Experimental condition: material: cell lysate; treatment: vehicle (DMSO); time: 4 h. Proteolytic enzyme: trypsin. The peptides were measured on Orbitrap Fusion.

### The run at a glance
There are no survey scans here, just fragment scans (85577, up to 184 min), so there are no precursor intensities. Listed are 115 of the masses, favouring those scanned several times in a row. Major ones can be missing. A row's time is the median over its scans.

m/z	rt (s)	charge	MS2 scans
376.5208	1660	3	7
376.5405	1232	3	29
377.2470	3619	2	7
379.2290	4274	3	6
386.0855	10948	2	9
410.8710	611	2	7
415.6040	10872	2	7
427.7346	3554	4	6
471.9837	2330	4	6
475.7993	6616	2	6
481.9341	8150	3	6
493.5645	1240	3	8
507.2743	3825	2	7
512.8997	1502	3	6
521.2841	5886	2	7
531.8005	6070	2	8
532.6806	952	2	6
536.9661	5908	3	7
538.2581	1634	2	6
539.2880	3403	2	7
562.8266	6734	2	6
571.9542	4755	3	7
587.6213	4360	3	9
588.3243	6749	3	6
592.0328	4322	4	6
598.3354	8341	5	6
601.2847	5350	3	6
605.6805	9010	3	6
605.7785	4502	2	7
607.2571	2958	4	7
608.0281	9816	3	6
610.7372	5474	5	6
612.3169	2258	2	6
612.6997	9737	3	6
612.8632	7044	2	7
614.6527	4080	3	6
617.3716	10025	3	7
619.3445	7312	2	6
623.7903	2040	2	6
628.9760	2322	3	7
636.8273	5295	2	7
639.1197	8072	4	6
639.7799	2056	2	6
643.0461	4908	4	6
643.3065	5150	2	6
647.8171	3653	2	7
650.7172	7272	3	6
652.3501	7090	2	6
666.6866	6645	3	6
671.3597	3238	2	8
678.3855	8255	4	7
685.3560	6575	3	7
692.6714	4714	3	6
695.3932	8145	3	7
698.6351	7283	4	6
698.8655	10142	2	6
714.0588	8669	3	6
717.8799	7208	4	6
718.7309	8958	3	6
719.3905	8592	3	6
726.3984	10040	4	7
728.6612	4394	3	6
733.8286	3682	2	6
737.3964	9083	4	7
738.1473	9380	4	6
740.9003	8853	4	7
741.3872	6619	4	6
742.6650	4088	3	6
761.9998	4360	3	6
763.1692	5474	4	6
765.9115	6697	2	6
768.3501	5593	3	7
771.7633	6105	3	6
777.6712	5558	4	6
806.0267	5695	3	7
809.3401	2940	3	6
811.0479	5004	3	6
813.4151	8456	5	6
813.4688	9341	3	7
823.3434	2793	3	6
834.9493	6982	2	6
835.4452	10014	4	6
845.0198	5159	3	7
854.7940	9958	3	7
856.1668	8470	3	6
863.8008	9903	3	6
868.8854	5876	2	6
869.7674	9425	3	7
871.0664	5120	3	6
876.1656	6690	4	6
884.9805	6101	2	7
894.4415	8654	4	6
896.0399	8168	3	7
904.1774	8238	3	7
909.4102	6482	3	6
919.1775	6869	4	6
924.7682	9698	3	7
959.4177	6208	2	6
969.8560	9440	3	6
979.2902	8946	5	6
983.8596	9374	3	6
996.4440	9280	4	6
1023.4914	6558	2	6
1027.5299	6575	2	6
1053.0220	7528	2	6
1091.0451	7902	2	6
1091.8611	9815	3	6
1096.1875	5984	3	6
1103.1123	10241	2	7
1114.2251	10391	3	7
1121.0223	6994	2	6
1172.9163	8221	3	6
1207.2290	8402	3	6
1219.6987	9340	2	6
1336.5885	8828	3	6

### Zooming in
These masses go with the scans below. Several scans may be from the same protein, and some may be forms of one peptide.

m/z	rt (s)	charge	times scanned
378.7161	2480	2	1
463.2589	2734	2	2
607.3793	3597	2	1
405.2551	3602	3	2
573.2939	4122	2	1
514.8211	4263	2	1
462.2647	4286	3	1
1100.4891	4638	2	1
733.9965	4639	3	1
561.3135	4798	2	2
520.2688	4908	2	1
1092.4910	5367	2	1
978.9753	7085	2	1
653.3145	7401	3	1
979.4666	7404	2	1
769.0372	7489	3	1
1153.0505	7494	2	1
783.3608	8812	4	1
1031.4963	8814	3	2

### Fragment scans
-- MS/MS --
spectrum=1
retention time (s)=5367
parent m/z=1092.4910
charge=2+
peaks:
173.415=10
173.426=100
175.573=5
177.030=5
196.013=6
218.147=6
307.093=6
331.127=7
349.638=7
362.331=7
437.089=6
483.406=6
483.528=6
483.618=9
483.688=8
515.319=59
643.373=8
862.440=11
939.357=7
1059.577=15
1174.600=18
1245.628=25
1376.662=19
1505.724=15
Peak identities: {"218.15": "y2", "331.13": "b3", "515.32": "y5", "643.37": "y6", "939.36": "b8", "1059.58": "y10", "1174.60": "y11", "1245.63": "y12", "1376.66": "y13", "1505.72": "y14"}
Putative IDs:
  TNDQGYEMADTSDIQPSLAK, highly likely, 90%

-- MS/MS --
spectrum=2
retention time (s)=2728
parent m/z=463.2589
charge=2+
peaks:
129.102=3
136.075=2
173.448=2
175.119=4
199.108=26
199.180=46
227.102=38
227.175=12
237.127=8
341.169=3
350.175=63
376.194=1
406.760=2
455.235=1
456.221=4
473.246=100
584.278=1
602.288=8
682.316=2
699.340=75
Peak identities: {"175.12": "y1", "199.11": "int(PE-28)", "199.18": "a2", "227.10": "int(PE)", "227.18": "b2", "237.13": "y4^2", "341.17": "y6-18^2", "350.18": "y6^2", "376.19": "y3", "455.24": "y4-18", "456.22": "y4-17", "473.25": "y4", "584.28": "y5-18", "602.29": "y5", "682.32": "y6-17", "699.34": "y6"}
Putative IDs:
  IIPEPSNR, almost certain, 99%

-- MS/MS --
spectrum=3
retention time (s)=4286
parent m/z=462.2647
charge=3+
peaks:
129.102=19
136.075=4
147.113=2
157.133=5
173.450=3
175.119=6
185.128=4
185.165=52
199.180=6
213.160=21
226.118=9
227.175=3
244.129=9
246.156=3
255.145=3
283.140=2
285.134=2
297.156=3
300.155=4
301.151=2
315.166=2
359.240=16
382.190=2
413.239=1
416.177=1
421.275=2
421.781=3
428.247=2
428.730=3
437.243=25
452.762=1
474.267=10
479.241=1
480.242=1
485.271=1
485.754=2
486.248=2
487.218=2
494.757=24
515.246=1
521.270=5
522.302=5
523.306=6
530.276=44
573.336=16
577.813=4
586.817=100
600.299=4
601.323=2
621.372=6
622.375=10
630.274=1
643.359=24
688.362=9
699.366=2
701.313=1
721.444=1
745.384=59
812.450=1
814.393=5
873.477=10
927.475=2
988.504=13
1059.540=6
Peak identities: {"157.13": "int(LA-28)", "175.12": "y1", "185.13": "int(LA)", "185.17": "a2", "199.18": "int(LL-28)", "213.16": "b2", "227.18": "int(LL)", "244.13": "int(DK)", "246.16": "y2", "300.16": "int(LAD)", "301.15": "int(DKG)", "315.17": "int(ADK)", "359.24": "y3", "413.24": "int(LLAD)", "416.18": "int(DKGD)", "428.25": "int(LADK)", "428.73": "y8-17^2", "437.24": "y8^2", "474.27": "y4", "485.75": "y9-18^2", "486.25": "y9-17^2", "494.76": "y9^2", "521.27": "y10-18^2", "530.28": "y10^2", "573.34": "y5", "577.81": "y11-18^2", "586.82": "y11^2", "643.36": "y12^2", "688.36": "y6", "745.38": "y7", "812.45": "b8", "873.48": "y8", "988.50": "y9", "1059.54": "y10"}
Putative IDs:
  VLLADKGDVDIAR, almost certain, 99%

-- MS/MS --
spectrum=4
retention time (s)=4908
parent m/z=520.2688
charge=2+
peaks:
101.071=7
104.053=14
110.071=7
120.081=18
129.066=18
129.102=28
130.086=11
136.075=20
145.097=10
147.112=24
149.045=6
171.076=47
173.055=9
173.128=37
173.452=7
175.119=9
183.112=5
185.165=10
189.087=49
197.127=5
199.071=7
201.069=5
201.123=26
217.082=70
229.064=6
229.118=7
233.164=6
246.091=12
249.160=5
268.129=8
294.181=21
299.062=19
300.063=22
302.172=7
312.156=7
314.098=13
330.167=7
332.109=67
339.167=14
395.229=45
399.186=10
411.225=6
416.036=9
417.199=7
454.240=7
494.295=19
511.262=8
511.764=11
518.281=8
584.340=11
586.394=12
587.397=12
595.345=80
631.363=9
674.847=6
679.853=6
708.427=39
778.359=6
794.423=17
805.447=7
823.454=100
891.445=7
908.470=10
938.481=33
Peak identities: {"120.08": "Imm-F", "129.10": "y1-18", "130.09": "y1-17", "147.11": "y1", "173.13": "int(TV-28)", "183.11": "int(TV-18)", "189.09": "a2", "199.07": "b2-18", "201.12": "int(TV)", "217.08": "b2", "229.12": "int(DL)", "294.18": "y2", "302.17": "int(TVT)", "312.16": "int(DLT-18)", "314.10": "b3-18", "330.17": "int(DLT)", "332.11": "b3", "395.23": "y3", "494.30": "y4", "511.26": "parent-18^2", "595.35": "y5", "708.43": "y6", "805.45": "y7-18", "823.45": "y7", "938.48": "y8"}
Putative IDs:
  TDDLTVTFK, almost certain, 99%

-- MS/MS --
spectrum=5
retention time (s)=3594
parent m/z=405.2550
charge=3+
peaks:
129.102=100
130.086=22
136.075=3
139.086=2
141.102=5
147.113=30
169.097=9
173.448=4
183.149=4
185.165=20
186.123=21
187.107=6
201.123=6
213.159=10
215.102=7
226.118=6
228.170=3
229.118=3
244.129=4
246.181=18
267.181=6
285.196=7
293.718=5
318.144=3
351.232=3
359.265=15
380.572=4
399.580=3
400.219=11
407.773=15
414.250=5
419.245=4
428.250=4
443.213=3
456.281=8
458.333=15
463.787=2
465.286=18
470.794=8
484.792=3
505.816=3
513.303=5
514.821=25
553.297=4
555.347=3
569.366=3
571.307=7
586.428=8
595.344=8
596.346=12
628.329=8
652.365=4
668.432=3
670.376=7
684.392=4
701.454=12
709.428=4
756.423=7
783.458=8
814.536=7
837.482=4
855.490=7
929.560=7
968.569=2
Peak identities: {"129.10": "y1-18", "130.09": "y1-17", "147.11": "y1", "169.10": "b2-17", "185.17": "int(VI-28)", "186.12": "b2", "187.11": "int(VD-28)", "201.12": "int(DL-28)", "213.16": "int(VI)", "215.10": "int(VD)", "228.17": "y2-18", "229.12": "int(DL)", "244.13": "int(DK)", "246.18": "y2", "267.18": "b3-18", "293.72": "y5^2", "351.23": "y6^2", "359.27": "y3", "399.58": "parent-17^3", "400.22": "b4", "407.77": "y7^2", "419.25": "b8-18^2", "428.25": "b8^2", "443.21": "int(VDLD)", "456.28": "y8-18^2", "458.33": "y4", "465.29": "y8^2", "484.79": "b9^2", "505.82": "y9-18^2", "513.30": "b5", "514.82": "y9^2", "586.43": "y5", "628.33": "b6", "701.45": "y6", "756.42": "b7", "814.54": "y7", "837.48": "b8-18", "855.49": "b8", "929.56": "y8", "968.57": "b9"}
Putative IDs:
  GKVDLDKVIVK, almost certain, 99%

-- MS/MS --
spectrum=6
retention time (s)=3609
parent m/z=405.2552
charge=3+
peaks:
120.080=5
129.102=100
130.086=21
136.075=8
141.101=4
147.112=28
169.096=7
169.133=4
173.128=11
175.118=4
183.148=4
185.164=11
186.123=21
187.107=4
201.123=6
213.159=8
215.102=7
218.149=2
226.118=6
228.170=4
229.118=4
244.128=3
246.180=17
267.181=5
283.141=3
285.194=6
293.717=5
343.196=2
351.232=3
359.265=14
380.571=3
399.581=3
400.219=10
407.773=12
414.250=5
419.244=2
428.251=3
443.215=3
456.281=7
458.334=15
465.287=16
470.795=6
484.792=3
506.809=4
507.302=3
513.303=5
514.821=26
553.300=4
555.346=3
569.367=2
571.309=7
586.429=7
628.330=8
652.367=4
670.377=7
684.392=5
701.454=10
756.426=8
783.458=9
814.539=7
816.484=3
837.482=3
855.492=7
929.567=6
Same precursor as scan 5 and at about the same time. The peaks in common include that scan's y5^2, y6, y6^2, y7, y7^2, y8, y8^2 and y9^2.
Peak identities: {"129.10": "y1-18", "130.09": "y1-17", "147.11": "y1", "169.10": "b2-17", "185.16": "int(VI-28)", "186.12": "b2", "187.11": "int(VD-28)", "201.12": "int(DL-28)", "213.16": "int(VI)", "215.10": "int(VD)", "228.17": "y2-18", "229.12": "int(DL)", "244.13": "int(DK)", "246.18": "y2", "267.18": "b3-18", "285.19": "b3", "293.72": "y5^2", "343.20": "int(KVD)", "351.23": "y6^2", "359.27": "y3", "399.58": "parent-17^3", "400.22": "b4", "407.77": "y7^2", "419.24": "b8-18^2", "428.25": "b8^2", "443.22": "int(VDLD)", "456.28": "y8-18^2", "458.33": "y4", "465.29": "y8^2", "484.79": "b9^2", "513.30": "b5", "514.82": "y9^2", "586.43": "y5", "628.33": "b6", "701.45": "y6", "756.43": "b7", "814.54": "y7", "837.48": "b8-18", "855.49": "b8", "929.57": "y8"}
Putative IDs:
  GKVDLDKVIVK, almost certain, 99%

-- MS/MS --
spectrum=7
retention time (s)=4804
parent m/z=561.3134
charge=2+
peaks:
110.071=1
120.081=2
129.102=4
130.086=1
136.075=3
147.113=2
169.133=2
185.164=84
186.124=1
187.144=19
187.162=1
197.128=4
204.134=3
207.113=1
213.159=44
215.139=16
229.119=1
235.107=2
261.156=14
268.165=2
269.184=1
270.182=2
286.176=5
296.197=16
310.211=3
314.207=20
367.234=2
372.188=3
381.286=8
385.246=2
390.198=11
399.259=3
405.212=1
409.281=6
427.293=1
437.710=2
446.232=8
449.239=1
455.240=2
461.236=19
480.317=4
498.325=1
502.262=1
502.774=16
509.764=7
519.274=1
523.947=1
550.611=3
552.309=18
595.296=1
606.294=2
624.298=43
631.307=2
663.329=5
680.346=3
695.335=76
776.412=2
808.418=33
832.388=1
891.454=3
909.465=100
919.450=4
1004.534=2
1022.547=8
Peak identities: {"129.10": "y1-18", "130.09": "y1-17", "136.08": "Imm-Y", "147.11": "y1", "185.16": "a2", "186.12": "y2-18", "187.14": "int(LT-28)", "197.13": "int(LT-18)", "204.13": "y2", "207.11": "int(AY-28)", "213.16": "b2", "215.14": "int(LT)", "235.11": "int(AY)", "261.16": "y3", "268.17": "int(TLA-18)", "286.18": "int(TLA)", "296.20": "b3-18", "314.21": "b3", "372.19": "y4-18", "390.20": "y4", "399.26": "int(LTLA)", "409.28": "b4-18", "427.29": "b4", "446.23": "y9-18^2", "449.24": "int(TLAY)", "455.24": "y9^2", "461.24": "y5", "480.32": "b5-18", "498.33": "b5", "502.77": "y10-18^2", "552.31": "parent-18^2", "606.29": "y6-18", "624.30": "y6", "695.34": "y7", "808.42": "y8", "891.45": "y9-18", "909.47": "y9", "1004.53": "y10-18", "1022.55": "y10"}
Putative IDs:
  VLTLAYAEGGK, almost certain, 99%

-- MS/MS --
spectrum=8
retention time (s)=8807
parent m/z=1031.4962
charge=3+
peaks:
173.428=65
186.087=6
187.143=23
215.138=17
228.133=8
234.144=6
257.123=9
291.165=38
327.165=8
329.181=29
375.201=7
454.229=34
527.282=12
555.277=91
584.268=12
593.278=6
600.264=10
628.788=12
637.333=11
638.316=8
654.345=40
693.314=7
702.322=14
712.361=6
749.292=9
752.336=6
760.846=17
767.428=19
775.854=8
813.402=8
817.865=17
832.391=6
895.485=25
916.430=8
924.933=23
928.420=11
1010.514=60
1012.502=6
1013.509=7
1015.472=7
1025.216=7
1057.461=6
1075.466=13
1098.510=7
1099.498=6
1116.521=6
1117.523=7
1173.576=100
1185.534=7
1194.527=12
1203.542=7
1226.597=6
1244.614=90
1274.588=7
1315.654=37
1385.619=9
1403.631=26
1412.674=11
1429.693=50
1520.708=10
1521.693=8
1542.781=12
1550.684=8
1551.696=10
Peak identities: {"186.09": "int(QG)", "187.14": "a2", "215.14": "b2", "228.13": "int(LN)", "234.14": "y2", "257.12": "int(NAA)", "291.17": "y3", "327.17": "int(PTQ)", "329.18": "b3", "375.20": "int(FIN)", "454.23": "y4", "527.28": "b5", "555.28": "y5", "600.26": "int(PTQGTD)", "637.33": "b6-18", "638.32": "b6-17", "654.35": "y6", "712.36": "b7", "767.43": "y7", "813.40": "b8", "895.49": "y8", "1010.51": "y9", "1015.47": "b10", "1098.51": "b11-18", "1099.50": "b11-17", "1116.52": "b11", "1117.52": "b11 M+1", "1173.58": "y10", "1185.53": "b12-18", "1203.54": "b12", "1226.60": "y11-18", "1244.61": "y11", "1274.59": "b13", "1315.65": "y12", "1385.62": "b14-18", "1403.63": "b14", "1412.67": "y13-17", "1429.69": "y13", "1542.78": "y14", "1550.68": "b15", "1551.70": "b15 M+1"}
Putative IDs:
  TLNPTQGTDSTSAEFINAAYDQLVTYGSK, almost certain, 99%

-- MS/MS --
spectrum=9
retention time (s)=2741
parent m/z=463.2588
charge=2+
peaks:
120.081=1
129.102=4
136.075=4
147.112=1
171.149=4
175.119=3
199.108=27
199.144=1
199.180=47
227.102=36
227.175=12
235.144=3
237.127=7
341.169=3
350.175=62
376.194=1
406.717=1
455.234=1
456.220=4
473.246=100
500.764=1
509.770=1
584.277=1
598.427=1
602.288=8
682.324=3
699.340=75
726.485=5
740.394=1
Same precursor as scan 2 and at about the same time. The peaks in common include that scan's b2, y1, y3, y4, y4^2, y5, y6 and y6^2.
Peak identities: {"175.12": "y1", "199.11": "int(PE-28)", "199.18": "a2", "227.10": "int(PE)", "227.18": "b2", "237.13": "y4^2", "341.17": "y6-18^2", "350.18": "y6^2", "376.19": "y3", "406.72": "y7^2", "455.23": "y4-18", "456.22": "y4-17", "473.25": "y4", "584.28": "y5-18", "602.29": "y5", "699.34": "y6"}
Putative IDs:
  IIPEPSNR, almost certain, 99%

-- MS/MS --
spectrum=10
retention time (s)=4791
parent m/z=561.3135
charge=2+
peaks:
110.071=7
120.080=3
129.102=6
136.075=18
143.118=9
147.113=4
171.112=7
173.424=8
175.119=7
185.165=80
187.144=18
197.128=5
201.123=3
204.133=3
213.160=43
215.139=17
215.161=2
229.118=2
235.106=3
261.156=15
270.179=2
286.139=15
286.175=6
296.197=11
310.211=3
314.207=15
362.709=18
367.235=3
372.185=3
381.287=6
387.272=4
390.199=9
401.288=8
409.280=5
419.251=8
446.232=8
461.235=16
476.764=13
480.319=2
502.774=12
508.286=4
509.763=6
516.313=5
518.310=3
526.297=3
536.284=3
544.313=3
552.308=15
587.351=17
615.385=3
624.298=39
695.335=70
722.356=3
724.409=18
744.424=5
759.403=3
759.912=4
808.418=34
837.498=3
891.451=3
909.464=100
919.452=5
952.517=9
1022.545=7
The same precursor as scan 7 and at about the same time. Recurring here: scan 7's y3, y4, y5, y6, y7, y8, y9 and y10.
Peak identities: {"129.10": "y1-18", "136.08": "Imm-Y", "147.11": "y1", "185.17": "a2", "187.14": "int(LT-28)", "197.13": "int(LT-18)", "204.13": "y2", "213.16": "b2", "215.14": "int(LT)", "235.11": "int(AY)", "261.16": "y3", "286.18": "int(TLA)", "296.20": "b3-18", "314.21": "b3", "372.19": "y4-18", "390.20": "y4", "409.28": "b4-18", "446.23": "y9-18^2", "461.24": "y5", "480.32": "b5-18", "502.77": "y10-18^2", "552.31": "parent-18^2", "624.30": "y6", "695.34": "y7", "808.42": "y8", "891.45": "y9-18", "909.46": "y9", "1022.55": "y10"}
Putative IDs:
  VLTLAYAEGGK, almost certain, 99%
Another precursor seems to contribute: AVDLHADLLR, charge 2, m/z 561.82; its peaks: b2 171.11, y1 175.12, b3 286.14, y3 401.29, y4 516.31, b5 536.28, y5 587.35, y6 724.41, y7 837.50, y8 952.52

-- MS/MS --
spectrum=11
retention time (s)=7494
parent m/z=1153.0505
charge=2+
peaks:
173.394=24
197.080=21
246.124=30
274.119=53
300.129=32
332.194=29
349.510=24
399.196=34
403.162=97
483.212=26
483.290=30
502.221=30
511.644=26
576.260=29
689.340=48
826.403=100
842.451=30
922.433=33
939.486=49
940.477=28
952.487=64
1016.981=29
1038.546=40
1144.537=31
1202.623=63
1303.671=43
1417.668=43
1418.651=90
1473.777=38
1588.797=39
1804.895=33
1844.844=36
Peak identities: {"246.12": "a2", "274.12": "b2", "332.19": "y3", "403.16": "b3", "502.22": "b4", "576.26": "y5", "689.34": "y6", "826.40": "y7", "939.49": "y8", "1038.55": "y9", "1144.54": "parent-17^2", "1844.84": "b16"}
Putative IDs:
  SWEVSEDGLTYVIHLDENAK, almost certain, 99%

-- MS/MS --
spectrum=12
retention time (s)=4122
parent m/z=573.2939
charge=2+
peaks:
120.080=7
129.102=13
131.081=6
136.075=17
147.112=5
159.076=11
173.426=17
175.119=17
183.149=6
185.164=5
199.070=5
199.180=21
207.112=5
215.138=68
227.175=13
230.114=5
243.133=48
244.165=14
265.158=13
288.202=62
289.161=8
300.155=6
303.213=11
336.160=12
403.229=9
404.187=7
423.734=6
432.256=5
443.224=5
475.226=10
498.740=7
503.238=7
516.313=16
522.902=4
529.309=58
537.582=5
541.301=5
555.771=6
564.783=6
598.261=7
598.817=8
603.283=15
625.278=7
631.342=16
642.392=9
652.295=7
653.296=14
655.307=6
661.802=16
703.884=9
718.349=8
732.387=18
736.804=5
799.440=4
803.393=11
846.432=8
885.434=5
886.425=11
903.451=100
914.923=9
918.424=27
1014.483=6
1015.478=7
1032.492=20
Peak identities: {"175.12": "y1", "215.14": "a2", "243.13": "b2", "288.20": "y2", "300.16": "b3", "403.23": "y3", "443.22": "y8-18^2", "516.31": "y4", "564.78": "parent-17^2", "631.34": "y5", "732.39": "y6", "846.43": "y7", "885.43": "y8-18", "886.43": "y8-17", "903.45": "y8", "1014.48": "y9-18", "1032.49": "y9"}
Putative IDs:
  LEGNTDLDIR, almost certain, 99%

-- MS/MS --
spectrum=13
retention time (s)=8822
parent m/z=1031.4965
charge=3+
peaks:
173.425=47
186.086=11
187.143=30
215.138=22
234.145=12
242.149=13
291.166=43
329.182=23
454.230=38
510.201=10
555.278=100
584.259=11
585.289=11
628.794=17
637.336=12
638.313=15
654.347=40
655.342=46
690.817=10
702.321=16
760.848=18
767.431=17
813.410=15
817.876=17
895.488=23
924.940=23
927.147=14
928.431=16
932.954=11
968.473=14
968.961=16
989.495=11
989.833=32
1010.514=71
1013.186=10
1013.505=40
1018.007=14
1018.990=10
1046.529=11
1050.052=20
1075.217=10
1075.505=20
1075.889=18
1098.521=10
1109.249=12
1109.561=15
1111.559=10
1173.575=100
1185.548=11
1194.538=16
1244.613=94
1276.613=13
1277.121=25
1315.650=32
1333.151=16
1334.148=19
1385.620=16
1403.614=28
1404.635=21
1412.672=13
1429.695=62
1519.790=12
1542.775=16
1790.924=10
The same precursor as scan 8 and at about the same time. Shared peaks include scan 8's y7, y8, y9, y10, y11, y12, y13 and y14.
Peak identities: {"186.09": "int(QG)", "187.14": "a2", "215.14": "b2", "234.15": "y2", "242.15": "int(QL)", "291.17": "y3", "329.18": "b3", "454.23": "y4", "555.28": "y5", "637.34": "b6-18", "638.31": "b6-17", "654.35": "y6", "655.34": "b6", "767.43": "y7", "813.41": "b8", "895.49": "y8", "928.43": "b9", "1010.51": "y9", "1173.58": "y10", "1185.55": "b12-18", "1244.61": "y11", "1315.65": "y12", "1385.62": "b14-18", "1403.61": "b14", "1412.67": "y13-17", "1429.70": "y13", "1542.78": "y14"}
Putative IDs:
  TLNPTQGTDSTSAEFINAAYDQLVTYGSK, almost certain, 99%

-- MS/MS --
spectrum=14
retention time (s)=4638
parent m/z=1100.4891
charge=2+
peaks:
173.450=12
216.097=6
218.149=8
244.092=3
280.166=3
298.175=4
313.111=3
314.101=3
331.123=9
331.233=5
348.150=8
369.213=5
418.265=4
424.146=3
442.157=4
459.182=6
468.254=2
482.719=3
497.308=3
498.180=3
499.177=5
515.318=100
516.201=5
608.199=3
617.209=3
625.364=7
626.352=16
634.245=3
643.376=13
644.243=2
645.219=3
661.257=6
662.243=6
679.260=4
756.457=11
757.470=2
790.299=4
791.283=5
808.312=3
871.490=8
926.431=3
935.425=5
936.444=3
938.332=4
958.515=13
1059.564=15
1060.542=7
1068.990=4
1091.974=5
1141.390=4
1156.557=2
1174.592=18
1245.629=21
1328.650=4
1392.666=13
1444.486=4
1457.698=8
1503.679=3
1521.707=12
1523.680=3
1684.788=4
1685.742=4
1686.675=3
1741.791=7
Compared with scan 1, the neutral mass is about 16.00 Da heavier. Recurring here: that scan's b3, y2, y5, y6, y10, y11 and y12. Shifted by that mass: that scan's y13 to 1392.67, y14 to 1521.71.
Peak identities: {"216.10": "b2", "218.15": "y2", "244.09": "int(DQ)", "280.17": "int(PSL-18)", "298.18": "int(PSL)", "313.11": "b3-18", "314.10": "b3-17", "331.12": "b3", "331.23": "y3", "369.21": "int(PSLA)", "418.27": "y4", "442.16": "b4-17", "459.18": "b4", "497.31": "y5-18", "499.18": "b5-17", "515.32": "y5", "516.20": "b5", "625.36": "y6-18", "626.35": "y6-17", "643.38": "y6", "661.26": "b6-18", "662.24": "b6-17", "679.26": "b6", "756.46": "y7", "790.30": "b7-18", "791.28": "b7-17", "808.31": "b7", "871.49": "y8", "926.43": "y17-18^2", "935.43": "y17^2", "958.52": "y9", "1059.56": "y10", "1091.97": "parent-17^2", "1174.59": "y11", "1245.63": "y12", "1392.67": "y13", "1457.70": "y14-64", "1503.68": "y14-18", "1521.71": "y14", "1741.79": "y16"}
Putative IDs:
  TNDQGYEM(ox)ADTSDIQPSLAK, almost certain, 99%

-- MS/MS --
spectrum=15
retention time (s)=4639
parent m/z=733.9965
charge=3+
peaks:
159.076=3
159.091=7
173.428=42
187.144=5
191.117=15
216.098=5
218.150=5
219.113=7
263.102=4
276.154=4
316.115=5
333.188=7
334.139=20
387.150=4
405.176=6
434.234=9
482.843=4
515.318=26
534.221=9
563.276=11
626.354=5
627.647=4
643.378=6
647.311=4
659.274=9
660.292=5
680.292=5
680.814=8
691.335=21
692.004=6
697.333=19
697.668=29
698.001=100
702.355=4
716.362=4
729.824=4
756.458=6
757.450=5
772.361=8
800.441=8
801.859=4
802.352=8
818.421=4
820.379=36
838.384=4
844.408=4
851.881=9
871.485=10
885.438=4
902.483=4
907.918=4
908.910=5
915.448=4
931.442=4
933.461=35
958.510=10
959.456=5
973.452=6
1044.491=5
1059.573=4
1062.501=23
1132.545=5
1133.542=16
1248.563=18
Same neutral mass as scan 14, in a different charge state and at about the same time. The peaks in common include scan 14's b2, y2, y5, y6, y7, y8, y9 and y10.
Peak identities: {"216.10": "b2", "218.15": "y2", "515.32": "y5", "626.35": "y6-17", "643.38": "y6", "756.46": "y7", "871.49": "y8", "958.51": "y9", "1059.57": "y10"}
Putative IDs:
  TNDQGYEM(ox)ADTSDIQPSLAK, highly likely, 90%

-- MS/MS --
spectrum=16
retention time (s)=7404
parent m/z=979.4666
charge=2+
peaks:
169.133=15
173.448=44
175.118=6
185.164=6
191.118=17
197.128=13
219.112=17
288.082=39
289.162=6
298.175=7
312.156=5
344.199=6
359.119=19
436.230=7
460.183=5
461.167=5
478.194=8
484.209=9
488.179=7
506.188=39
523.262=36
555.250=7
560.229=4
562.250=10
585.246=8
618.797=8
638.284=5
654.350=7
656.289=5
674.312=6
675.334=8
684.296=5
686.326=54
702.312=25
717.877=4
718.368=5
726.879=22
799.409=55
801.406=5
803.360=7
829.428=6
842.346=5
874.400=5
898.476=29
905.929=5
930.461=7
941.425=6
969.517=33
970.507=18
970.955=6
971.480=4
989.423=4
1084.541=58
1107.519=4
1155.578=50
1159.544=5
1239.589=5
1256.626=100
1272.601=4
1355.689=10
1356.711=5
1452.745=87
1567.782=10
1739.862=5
Peak identities: {"169.13": "int(PV-28)", "175.12": "y1", "191.12": "a2", "197.13": "int(PV)", "219.11": "b2", "288.08": "int(N(deam)GD)", "289.16": "y2", "298.18": "int(PVT)", "312.16": "int(DPV)", "359.12": "int(AN(deam)GD)", "436.23": "y3", "478.19": "a5", "488.18": "b5-18", "506.19": "b5", "523.26": "y4", "674.31": "a7", "684.30": "b7-18", "686.33": "y5", "702.31": "b7", "717.88": "y13-18^2", "718.37": "y13-17^2", "726.88": "y13^2", "799.41": "y6", "803.36": "b8", "874.40": "b9", "898.48": "y7", "905.93": "y17^2", "969.52": "y8", "970.96": "parent-17^2", "989.42": "b10", "1084.54": "y9", "1155.58": "y10", "1239.59": "y11-17", "1256.63": "y11", "1272.60": "b13", "1355.69": "y12", "1452.75": "y13", "1567.78": "y14"}
Putative IDs:
  FAN(deam)GDPVTADAVIYSFNR, almost certain, 98%

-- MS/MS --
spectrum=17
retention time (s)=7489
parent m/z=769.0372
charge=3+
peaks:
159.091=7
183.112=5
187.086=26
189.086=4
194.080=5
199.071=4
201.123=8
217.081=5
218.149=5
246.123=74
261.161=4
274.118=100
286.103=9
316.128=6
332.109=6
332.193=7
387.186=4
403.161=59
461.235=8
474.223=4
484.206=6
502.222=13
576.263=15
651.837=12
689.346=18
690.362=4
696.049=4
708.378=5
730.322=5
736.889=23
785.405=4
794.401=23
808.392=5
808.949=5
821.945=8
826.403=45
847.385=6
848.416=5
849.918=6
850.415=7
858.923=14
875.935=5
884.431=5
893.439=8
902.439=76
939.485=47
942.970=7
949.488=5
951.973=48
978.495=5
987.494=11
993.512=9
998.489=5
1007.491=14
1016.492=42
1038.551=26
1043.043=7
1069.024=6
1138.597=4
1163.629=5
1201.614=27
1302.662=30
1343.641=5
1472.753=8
Same neutral mass as scan 11, at another charge and at about the same time. The peaks in common include scan 11's b3, b4, y3, y5, y6, y7, y8 and y9.
Peak identities: {"159.09": "Imm-W", "189.09": "int(SE-28)", "199.07": "int(SE-18)", "201.12": "y2-17", "217.08": "int(SE)", "218.15": "y2", "246.12": "a2", "274.12": "b2", "316.13": "int(WE)", "332.11": "int(SED)", "332.19": "y3", "387.19": "int(DGLT)", "403.16": "b3", "461.24": "y4", "502.22": "b4", "576.26": "y5", "651.84": "y11^2", "689.35": "y6", "708.38": "y12^2", "736.89": "y13^2", "785.41": "y14-18^2", "794.40": "y14^2", "808.39": "y7-18", "826.40": "y7", "849.92": "y15-18^2", "850.42": "y15-17^2", "858.92": "y15^2", "893.44": "y16-18^2", "902.44": "y16^2", "939.49": "y8", "942.97": "y17-18^2", "951.97": "y17^2", "1007.49": "y18-18^2", "1016.49": "y18^2", "1038.55": "y9", "1201.61": "y10", "1302.66": "y11", "1472.75": "y13"}
Putative IDs:
  SWEVSEDGLTYVIHLDENAK, almost certain, 99%

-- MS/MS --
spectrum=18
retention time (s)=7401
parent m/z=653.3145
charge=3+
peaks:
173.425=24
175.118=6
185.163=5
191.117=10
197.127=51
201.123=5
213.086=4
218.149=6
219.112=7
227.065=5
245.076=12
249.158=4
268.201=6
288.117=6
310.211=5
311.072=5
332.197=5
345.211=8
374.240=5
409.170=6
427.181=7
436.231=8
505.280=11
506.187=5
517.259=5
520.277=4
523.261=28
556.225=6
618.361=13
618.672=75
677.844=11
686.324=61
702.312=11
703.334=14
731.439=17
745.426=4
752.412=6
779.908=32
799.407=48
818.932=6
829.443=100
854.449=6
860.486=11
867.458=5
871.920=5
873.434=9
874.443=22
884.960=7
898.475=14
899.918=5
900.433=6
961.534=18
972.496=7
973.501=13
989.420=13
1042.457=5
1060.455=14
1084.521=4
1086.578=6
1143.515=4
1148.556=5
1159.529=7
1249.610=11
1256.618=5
Same neutral mass as scan 16, at another charge and at about the same time. Shared peaks include that scan's b10, y1, y3, y4, y5, y6, y7 and y11.
Peak identities: {"175.12": "y1", "191.12": "a2", "219.11": "b2", "288.12": "int(TAD)", "436.23": "y3", "506.19": "b5", "523.26": "y4", "686.32": "y5", "702.31": "b7", "799.41": "y6", "898.48": "y7", "989.42": "b10", "1042.46": "b11-18", "1060.46": "b11", "1159.53": "b12", "1256.62": "y11"}
Putative IDs:
  FAN(deam)GDPVTADAVIYSFNR, highly likely, 95%

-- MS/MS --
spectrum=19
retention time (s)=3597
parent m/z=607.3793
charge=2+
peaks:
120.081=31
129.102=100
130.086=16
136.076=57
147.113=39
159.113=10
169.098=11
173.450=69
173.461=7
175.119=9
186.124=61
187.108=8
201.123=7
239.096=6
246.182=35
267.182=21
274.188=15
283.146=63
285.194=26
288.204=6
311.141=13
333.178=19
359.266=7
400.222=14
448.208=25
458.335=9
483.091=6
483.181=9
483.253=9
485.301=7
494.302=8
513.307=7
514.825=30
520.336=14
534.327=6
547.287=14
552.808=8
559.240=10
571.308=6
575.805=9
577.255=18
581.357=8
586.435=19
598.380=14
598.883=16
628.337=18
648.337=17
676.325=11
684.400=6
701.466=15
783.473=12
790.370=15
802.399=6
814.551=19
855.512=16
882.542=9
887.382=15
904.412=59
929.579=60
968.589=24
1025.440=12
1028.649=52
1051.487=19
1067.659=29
The same neutral mass as scan 6, in a different charge state and at about the same time. The peaks in common include that scan's y2, y3, y4, y5, y6, y7, y8 and y9^2.
Peak identities: {"129.10": "y1-18", "130.09": "y1-17", "147.11": "y1", "169.10": "b2-17", "186.12": "b2", "246.18": "y2", "267.18": "b3-18", "285.19": "b3", "359.27": "y3", "400.22": "b4", "458.34": "y4", "513.31": "b5", "514.83": "y9^2", "534.33": "b10^2", "586.44": "y5", "598.38": "parent-18^2", "598.88": "parent-18^2 M+1", "628.34": "b6", "701.47": "y6", "814.55": "y7", "855.51": "b8", "929.58": "y8", "968.59": "b9", "1028.65": "y9", "1067.66": "b10"}
Putative IDs:
  GKVDLDKVIVK, almost certain, 99%

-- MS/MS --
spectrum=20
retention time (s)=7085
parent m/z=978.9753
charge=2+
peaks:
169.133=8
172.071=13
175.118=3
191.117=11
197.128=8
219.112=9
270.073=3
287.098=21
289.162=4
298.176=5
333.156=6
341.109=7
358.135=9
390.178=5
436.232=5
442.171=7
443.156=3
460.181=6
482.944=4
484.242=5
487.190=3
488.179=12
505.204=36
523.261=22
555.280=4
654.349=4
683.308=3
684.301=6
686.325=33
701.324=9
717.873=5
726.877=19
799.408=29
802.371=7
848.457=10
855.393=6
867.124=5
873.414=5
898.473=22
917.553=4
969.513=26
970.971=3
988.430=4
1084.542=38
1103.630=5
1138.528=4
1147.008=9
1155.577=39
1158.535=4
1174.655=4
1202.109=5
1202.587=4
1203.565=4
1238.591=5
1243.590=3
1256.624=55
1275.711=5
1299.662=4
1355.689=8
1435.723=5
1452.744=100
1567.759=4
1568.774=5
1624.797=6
Against scan 16, the neutral mass is about 0.98 Da lighter. The peaks in common include that scan's y8, y9, y10, y11, y12, y13, y13^2 and y14. Shifted by that mass: that scan's b5 to 505.20, b7 to 701.32, b8 to 802.37, b9 to 873.41, b10 to 988.43.
Peak identities: {"169.13": "int(PV-28)", "172.07": "int(NG)", "175.12": "y1", "191.12": "a2", "197.13": "int(PV)", "219.11": "b2", "287.10": "int(NGD)", "289.16": "y2", "298.18": "int(PVT)", "333.16": "b3", "358.14": "int(ANGD)", "390.18": "b4", "436.23": "y3", "484.24": "int(PVTAD)", "487.19": "b5-18", "488.18": "b5-17", "505.20": "b5", "523.26": "y4", "555.28": "int(PVTADA)", "683.31": "b7-18", "684.30": "b7-17", "686.33": "y5", "701.32": "b7", "717.87": "y13-18^2", "726.88": "y13^2", "799.41": "y6", "802.37": "b8", "855.39": "b9-18", "873.41": "b9", "898.47": "y7", "969.51": "y8", "988.43": "b10", "1084.54": "y9", "1155.58": "y10", "1158.54": "b12", "1256.62": "y11", "1355.69": "y12", "1435.72": "y13-17", "1452.74": "y13", "1567.76": "y14", "1568.77": "y14 M+1", "1624.80": "y15"}
Putative IDs:
  FANGDPVTADAVIYSFNR, almost certain, 99%

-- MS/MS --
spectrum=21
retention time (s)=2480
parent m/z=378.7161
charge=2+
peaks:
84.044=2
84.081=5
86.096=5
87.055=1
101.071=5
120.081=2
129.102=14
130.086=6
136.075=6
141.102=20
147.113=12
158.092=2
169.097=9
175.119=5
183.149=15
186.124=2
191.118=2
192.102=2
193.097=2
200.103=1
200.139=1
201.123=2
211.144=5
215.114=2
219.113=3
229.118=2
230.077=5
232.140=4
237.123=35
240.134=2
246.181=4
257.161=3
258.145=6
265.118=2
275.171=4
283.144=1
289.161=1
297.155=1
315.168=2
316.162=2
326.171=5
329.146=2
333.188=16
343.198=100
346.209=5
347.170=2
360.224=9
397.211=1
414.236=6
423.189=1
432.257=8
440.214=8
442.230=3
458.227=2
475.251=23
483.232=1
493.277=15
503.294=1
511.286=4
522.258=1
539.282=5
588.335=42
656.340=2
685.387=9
Peak identities: {"84.08": "Imm-K-17", "86.10": "Imm-L/I", "87.06": "Imm-N", "129.10": "y1-18", "130.09": "y1-17", "141.10": "a2", "147.11": "y1", "169.10": "b2", "183.15": "int(PL-28)", "201.12": "int(LD-28)", "211.14": "int(PL)", "229.12": "int(LD)", "230.08": "int(DN)", "246.18": "y2", "326.17": "int(PLD)", "329.15": "int(DNV)", "343.20": "y6^2", "360.22": "y3", "397.21": "b4", "440.21": "int(PLDN)", "442.23": "int(LDNV)", "458.23": "y4-17", "475.25": "y4", "539.28": "int(PLDNV)", "588.34": "y5", "685.39": "y6"}
Putative IDs:
  APLDNVK, almost certain, 99%

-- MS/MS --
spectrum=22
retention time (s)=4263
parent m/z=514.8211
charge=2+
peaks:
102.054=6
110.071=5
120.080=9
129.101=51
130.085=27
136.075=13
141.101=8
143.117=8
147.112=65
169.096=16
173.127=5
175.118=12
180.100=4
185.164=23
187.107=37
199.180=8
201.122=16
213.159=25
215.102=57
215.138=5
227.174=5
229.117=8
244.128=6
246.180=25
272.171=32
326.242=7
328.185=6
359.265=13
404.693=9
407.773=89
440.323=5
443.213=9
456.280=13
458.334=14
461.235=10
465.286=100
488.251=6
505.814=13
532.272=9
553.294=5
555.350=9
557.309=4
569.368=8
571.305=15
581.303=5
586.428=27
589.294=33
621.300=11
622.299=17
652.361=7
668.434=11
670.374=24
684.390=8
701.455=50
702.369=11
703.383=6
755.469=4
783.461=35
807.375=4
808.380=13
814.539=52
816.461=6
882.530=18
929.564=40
Compared with scan 5, this peptide measures about 185.12 Da lighter. Recurring here: that scan's y3, y4, y5, y6, y7, y7^2, y8 and y8^2. Moved by the same mass: scan 5's b4 to 215.10 (b2 here), b5 to 328.19 (b3 here), b6 to 443.21 (b4 here), b7 to 571.31 (b5 here), b8 to 670.37 (b6 here).
Peak identities: {"129.10": "y1-18", "130.09": "y1-17", "147.11": "y1", "185.16": "int(VI-28)", "187.11": "a2", "201.12": "int(DL-28)", "213.16": "int(VI)", "215.10": "b2", "229.12": "int(DL)", "244.13": "int(DK)", "246.18": "y2", "328.19": "b3", "359.27": "y3", "407.77": "y7^2", "440.32": "y4-18", "443.21": "b4", "456.28": "y8-18^2", "458.33": "y4", "465.29": "y8^2", "505.81": "parent-18^2", "553.29": "b5-18", "571.31": "b5", "586.43": "y5", "652.36": "b6-18", "670.37": "b6", "701.46": "y6", "755.47": "a7", "783.46": "b7", "814.54": "y7", "882.53": "b8", "929.56": "y8"}
Putative IDs:
  VDLDKVIVK, almost certain, 99%

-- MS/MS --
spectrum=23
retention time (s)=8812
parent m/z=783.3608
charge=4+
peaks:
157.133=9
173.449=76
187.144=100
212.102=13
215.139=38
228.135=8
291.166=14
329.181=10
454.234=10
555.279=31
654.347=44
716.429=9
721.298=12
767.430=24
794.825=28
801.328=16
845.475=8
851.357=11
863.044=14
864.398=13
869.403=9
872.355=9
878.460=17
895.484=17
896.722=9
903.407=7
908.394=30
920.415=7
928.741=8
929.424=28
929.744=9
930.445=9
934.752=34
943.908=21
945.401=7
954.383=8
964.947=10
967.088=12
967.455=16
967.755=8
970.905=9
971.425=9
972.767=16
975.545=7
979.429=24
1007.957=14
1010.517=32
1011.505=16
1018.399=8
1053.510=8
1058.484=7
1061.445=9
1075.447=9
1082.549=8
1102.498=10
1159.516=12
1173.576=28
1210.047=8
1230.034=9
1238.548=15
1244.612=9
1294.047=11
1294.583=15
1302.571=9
Relative to scan 13, the neutral mass is about 37.95 Da heavier. The peaks in common include scan 13's y4, y5, y6, y7, y8, y9, y10 and y11.
Peak identities: {"187.14": "a2", "212.10": "int(NP)", "215.14": "b2", "228.14": "int(LN)", "291.17": "y3", "329.18": "b3", "454.23": "y4", "555.28": "y5", "654.35": "y6", "767.43": "y7", "878.46": "y8-17", "895.48": "y8", "920.42": "y16-17^2", "1007.96": "y18^2", "1010.52": "y9", "1058.48": "y19^2", "1159.52": "y21^2", "1173.58": "y10", "1210.05": "y22^2", "1230.03": "y23-17^2", "1238.55": "y23^2", "1244.61": "y11", "1302.57": "y24^2"}
Putative IDs:
  TLNPTQGTDSTSAEFINAAYDQLVTYGSK plus a potassium ion in place of a proton (+37.956 Da), site not determined, highly likely, 90%

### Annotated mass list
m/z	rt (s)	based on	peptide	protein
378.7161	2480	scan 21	APLDNVK	ABC transporter, substrate-binding protein, family 5 (C0CUY6)
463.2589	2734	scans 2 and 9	IIPEPSNR	ABC transporter, substrate-binding protein, family 5 (C0CUY6)
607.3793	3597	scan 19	GKVDLDKVIVK	ABC transporter, substrate-binding protein, family 5 (C0CUY6)
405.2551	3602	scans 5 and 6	GKVDLDKVIVK	ABC transporter, substrate-binding protein, family 5 (C0CUY6)
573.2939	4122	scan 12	LEGNTDLDIR	ABC transporter, substrate-binding protein, family 5 (C0CUY6)
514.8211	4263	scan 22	VDLDKVIVK	ABC transporter, substrate-binding protein, family 5 (C0CUY6)
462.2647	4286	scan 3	VLLADKGDVDIAR	ABC transporter, substrate-binding protein, family 5 (C0CUY6)
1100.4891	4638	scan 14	TNDQGYEM(ox)ADTSDIQPSLAK	ABC transporter, substrate-binding protein, family 5 (C0CUY6)
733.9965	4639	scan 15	TNDQGYEM(ox)ADTSDIQPSLAK	ABC transporter, substrate-binding protein, family 5 (C0CUY6)
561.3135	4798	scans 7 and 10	VLTLAYAEGGK	ABC transporter, substrate-binding protein, family 5 (C0CUY6)
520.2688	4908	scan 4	TDDLTVTFK	ABC transporter, substrate-binding protein, family 5 (C0CUY6)
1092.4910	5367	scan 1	TNDQGYEMADTSDIQPSLAK	ABC transporter, substrate-binding protein, family 5 (C0CUY6)
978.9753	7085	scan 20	FANGDPVTADAVIYSFNR	ABC transporter, substrate-binding protein, family 5 (C0CUY6)
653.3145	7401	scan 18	FAN(deam)GDPVTADAVIYSFNR	ABC transporter, substrate-binding protein, family 5 (C0CUY6)
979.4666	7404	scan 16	FAN(deam)GDPVTADAVIYSFNR	ABC transporter, substrate-binding protein, family 5 (C0CUY6)
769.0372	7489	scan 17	SWEVSEDGLTYVIHLDENAK	ABC transporter, substrate-binding protein, family 5 (C0CUY6)
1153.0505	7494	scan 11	SWEVSEDGLTYVIHLDENAK	ABC transporter, substrate-binding protein, family 5 (C0CUY6)
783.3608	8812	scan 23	TLNPTQGTDSTSAEFINAAYDQLVTYGSK with a potassium ion in place of a proton (+37.956 Da) (unlocalised)	ABC transporter, substrate-binding protein, family 5 (C0CUY6)
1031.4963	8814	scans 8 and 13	TLNPTQGTDSTSAEFINAAYDQLVTYGSK	ABC transporter, substrate-binding protein, family 5 (C0CUY6)

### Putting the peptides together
- Scans 1, 2, 3, 4, 5, 6, 7, 8, 9, 10, 11, 12, 13, 14, 15, 16, 17, 18, 19, 20, 21, 22 and 23: 12 peptides of ABC transporter, substrate-binding protein, family 5 (CLOSTASPAR_00787, C0CUY6, [Clostridium] asparagiforme). These scans cover residues 66-163, 185-193, 262-293, 303-312 and 329-335 of its 555 residues.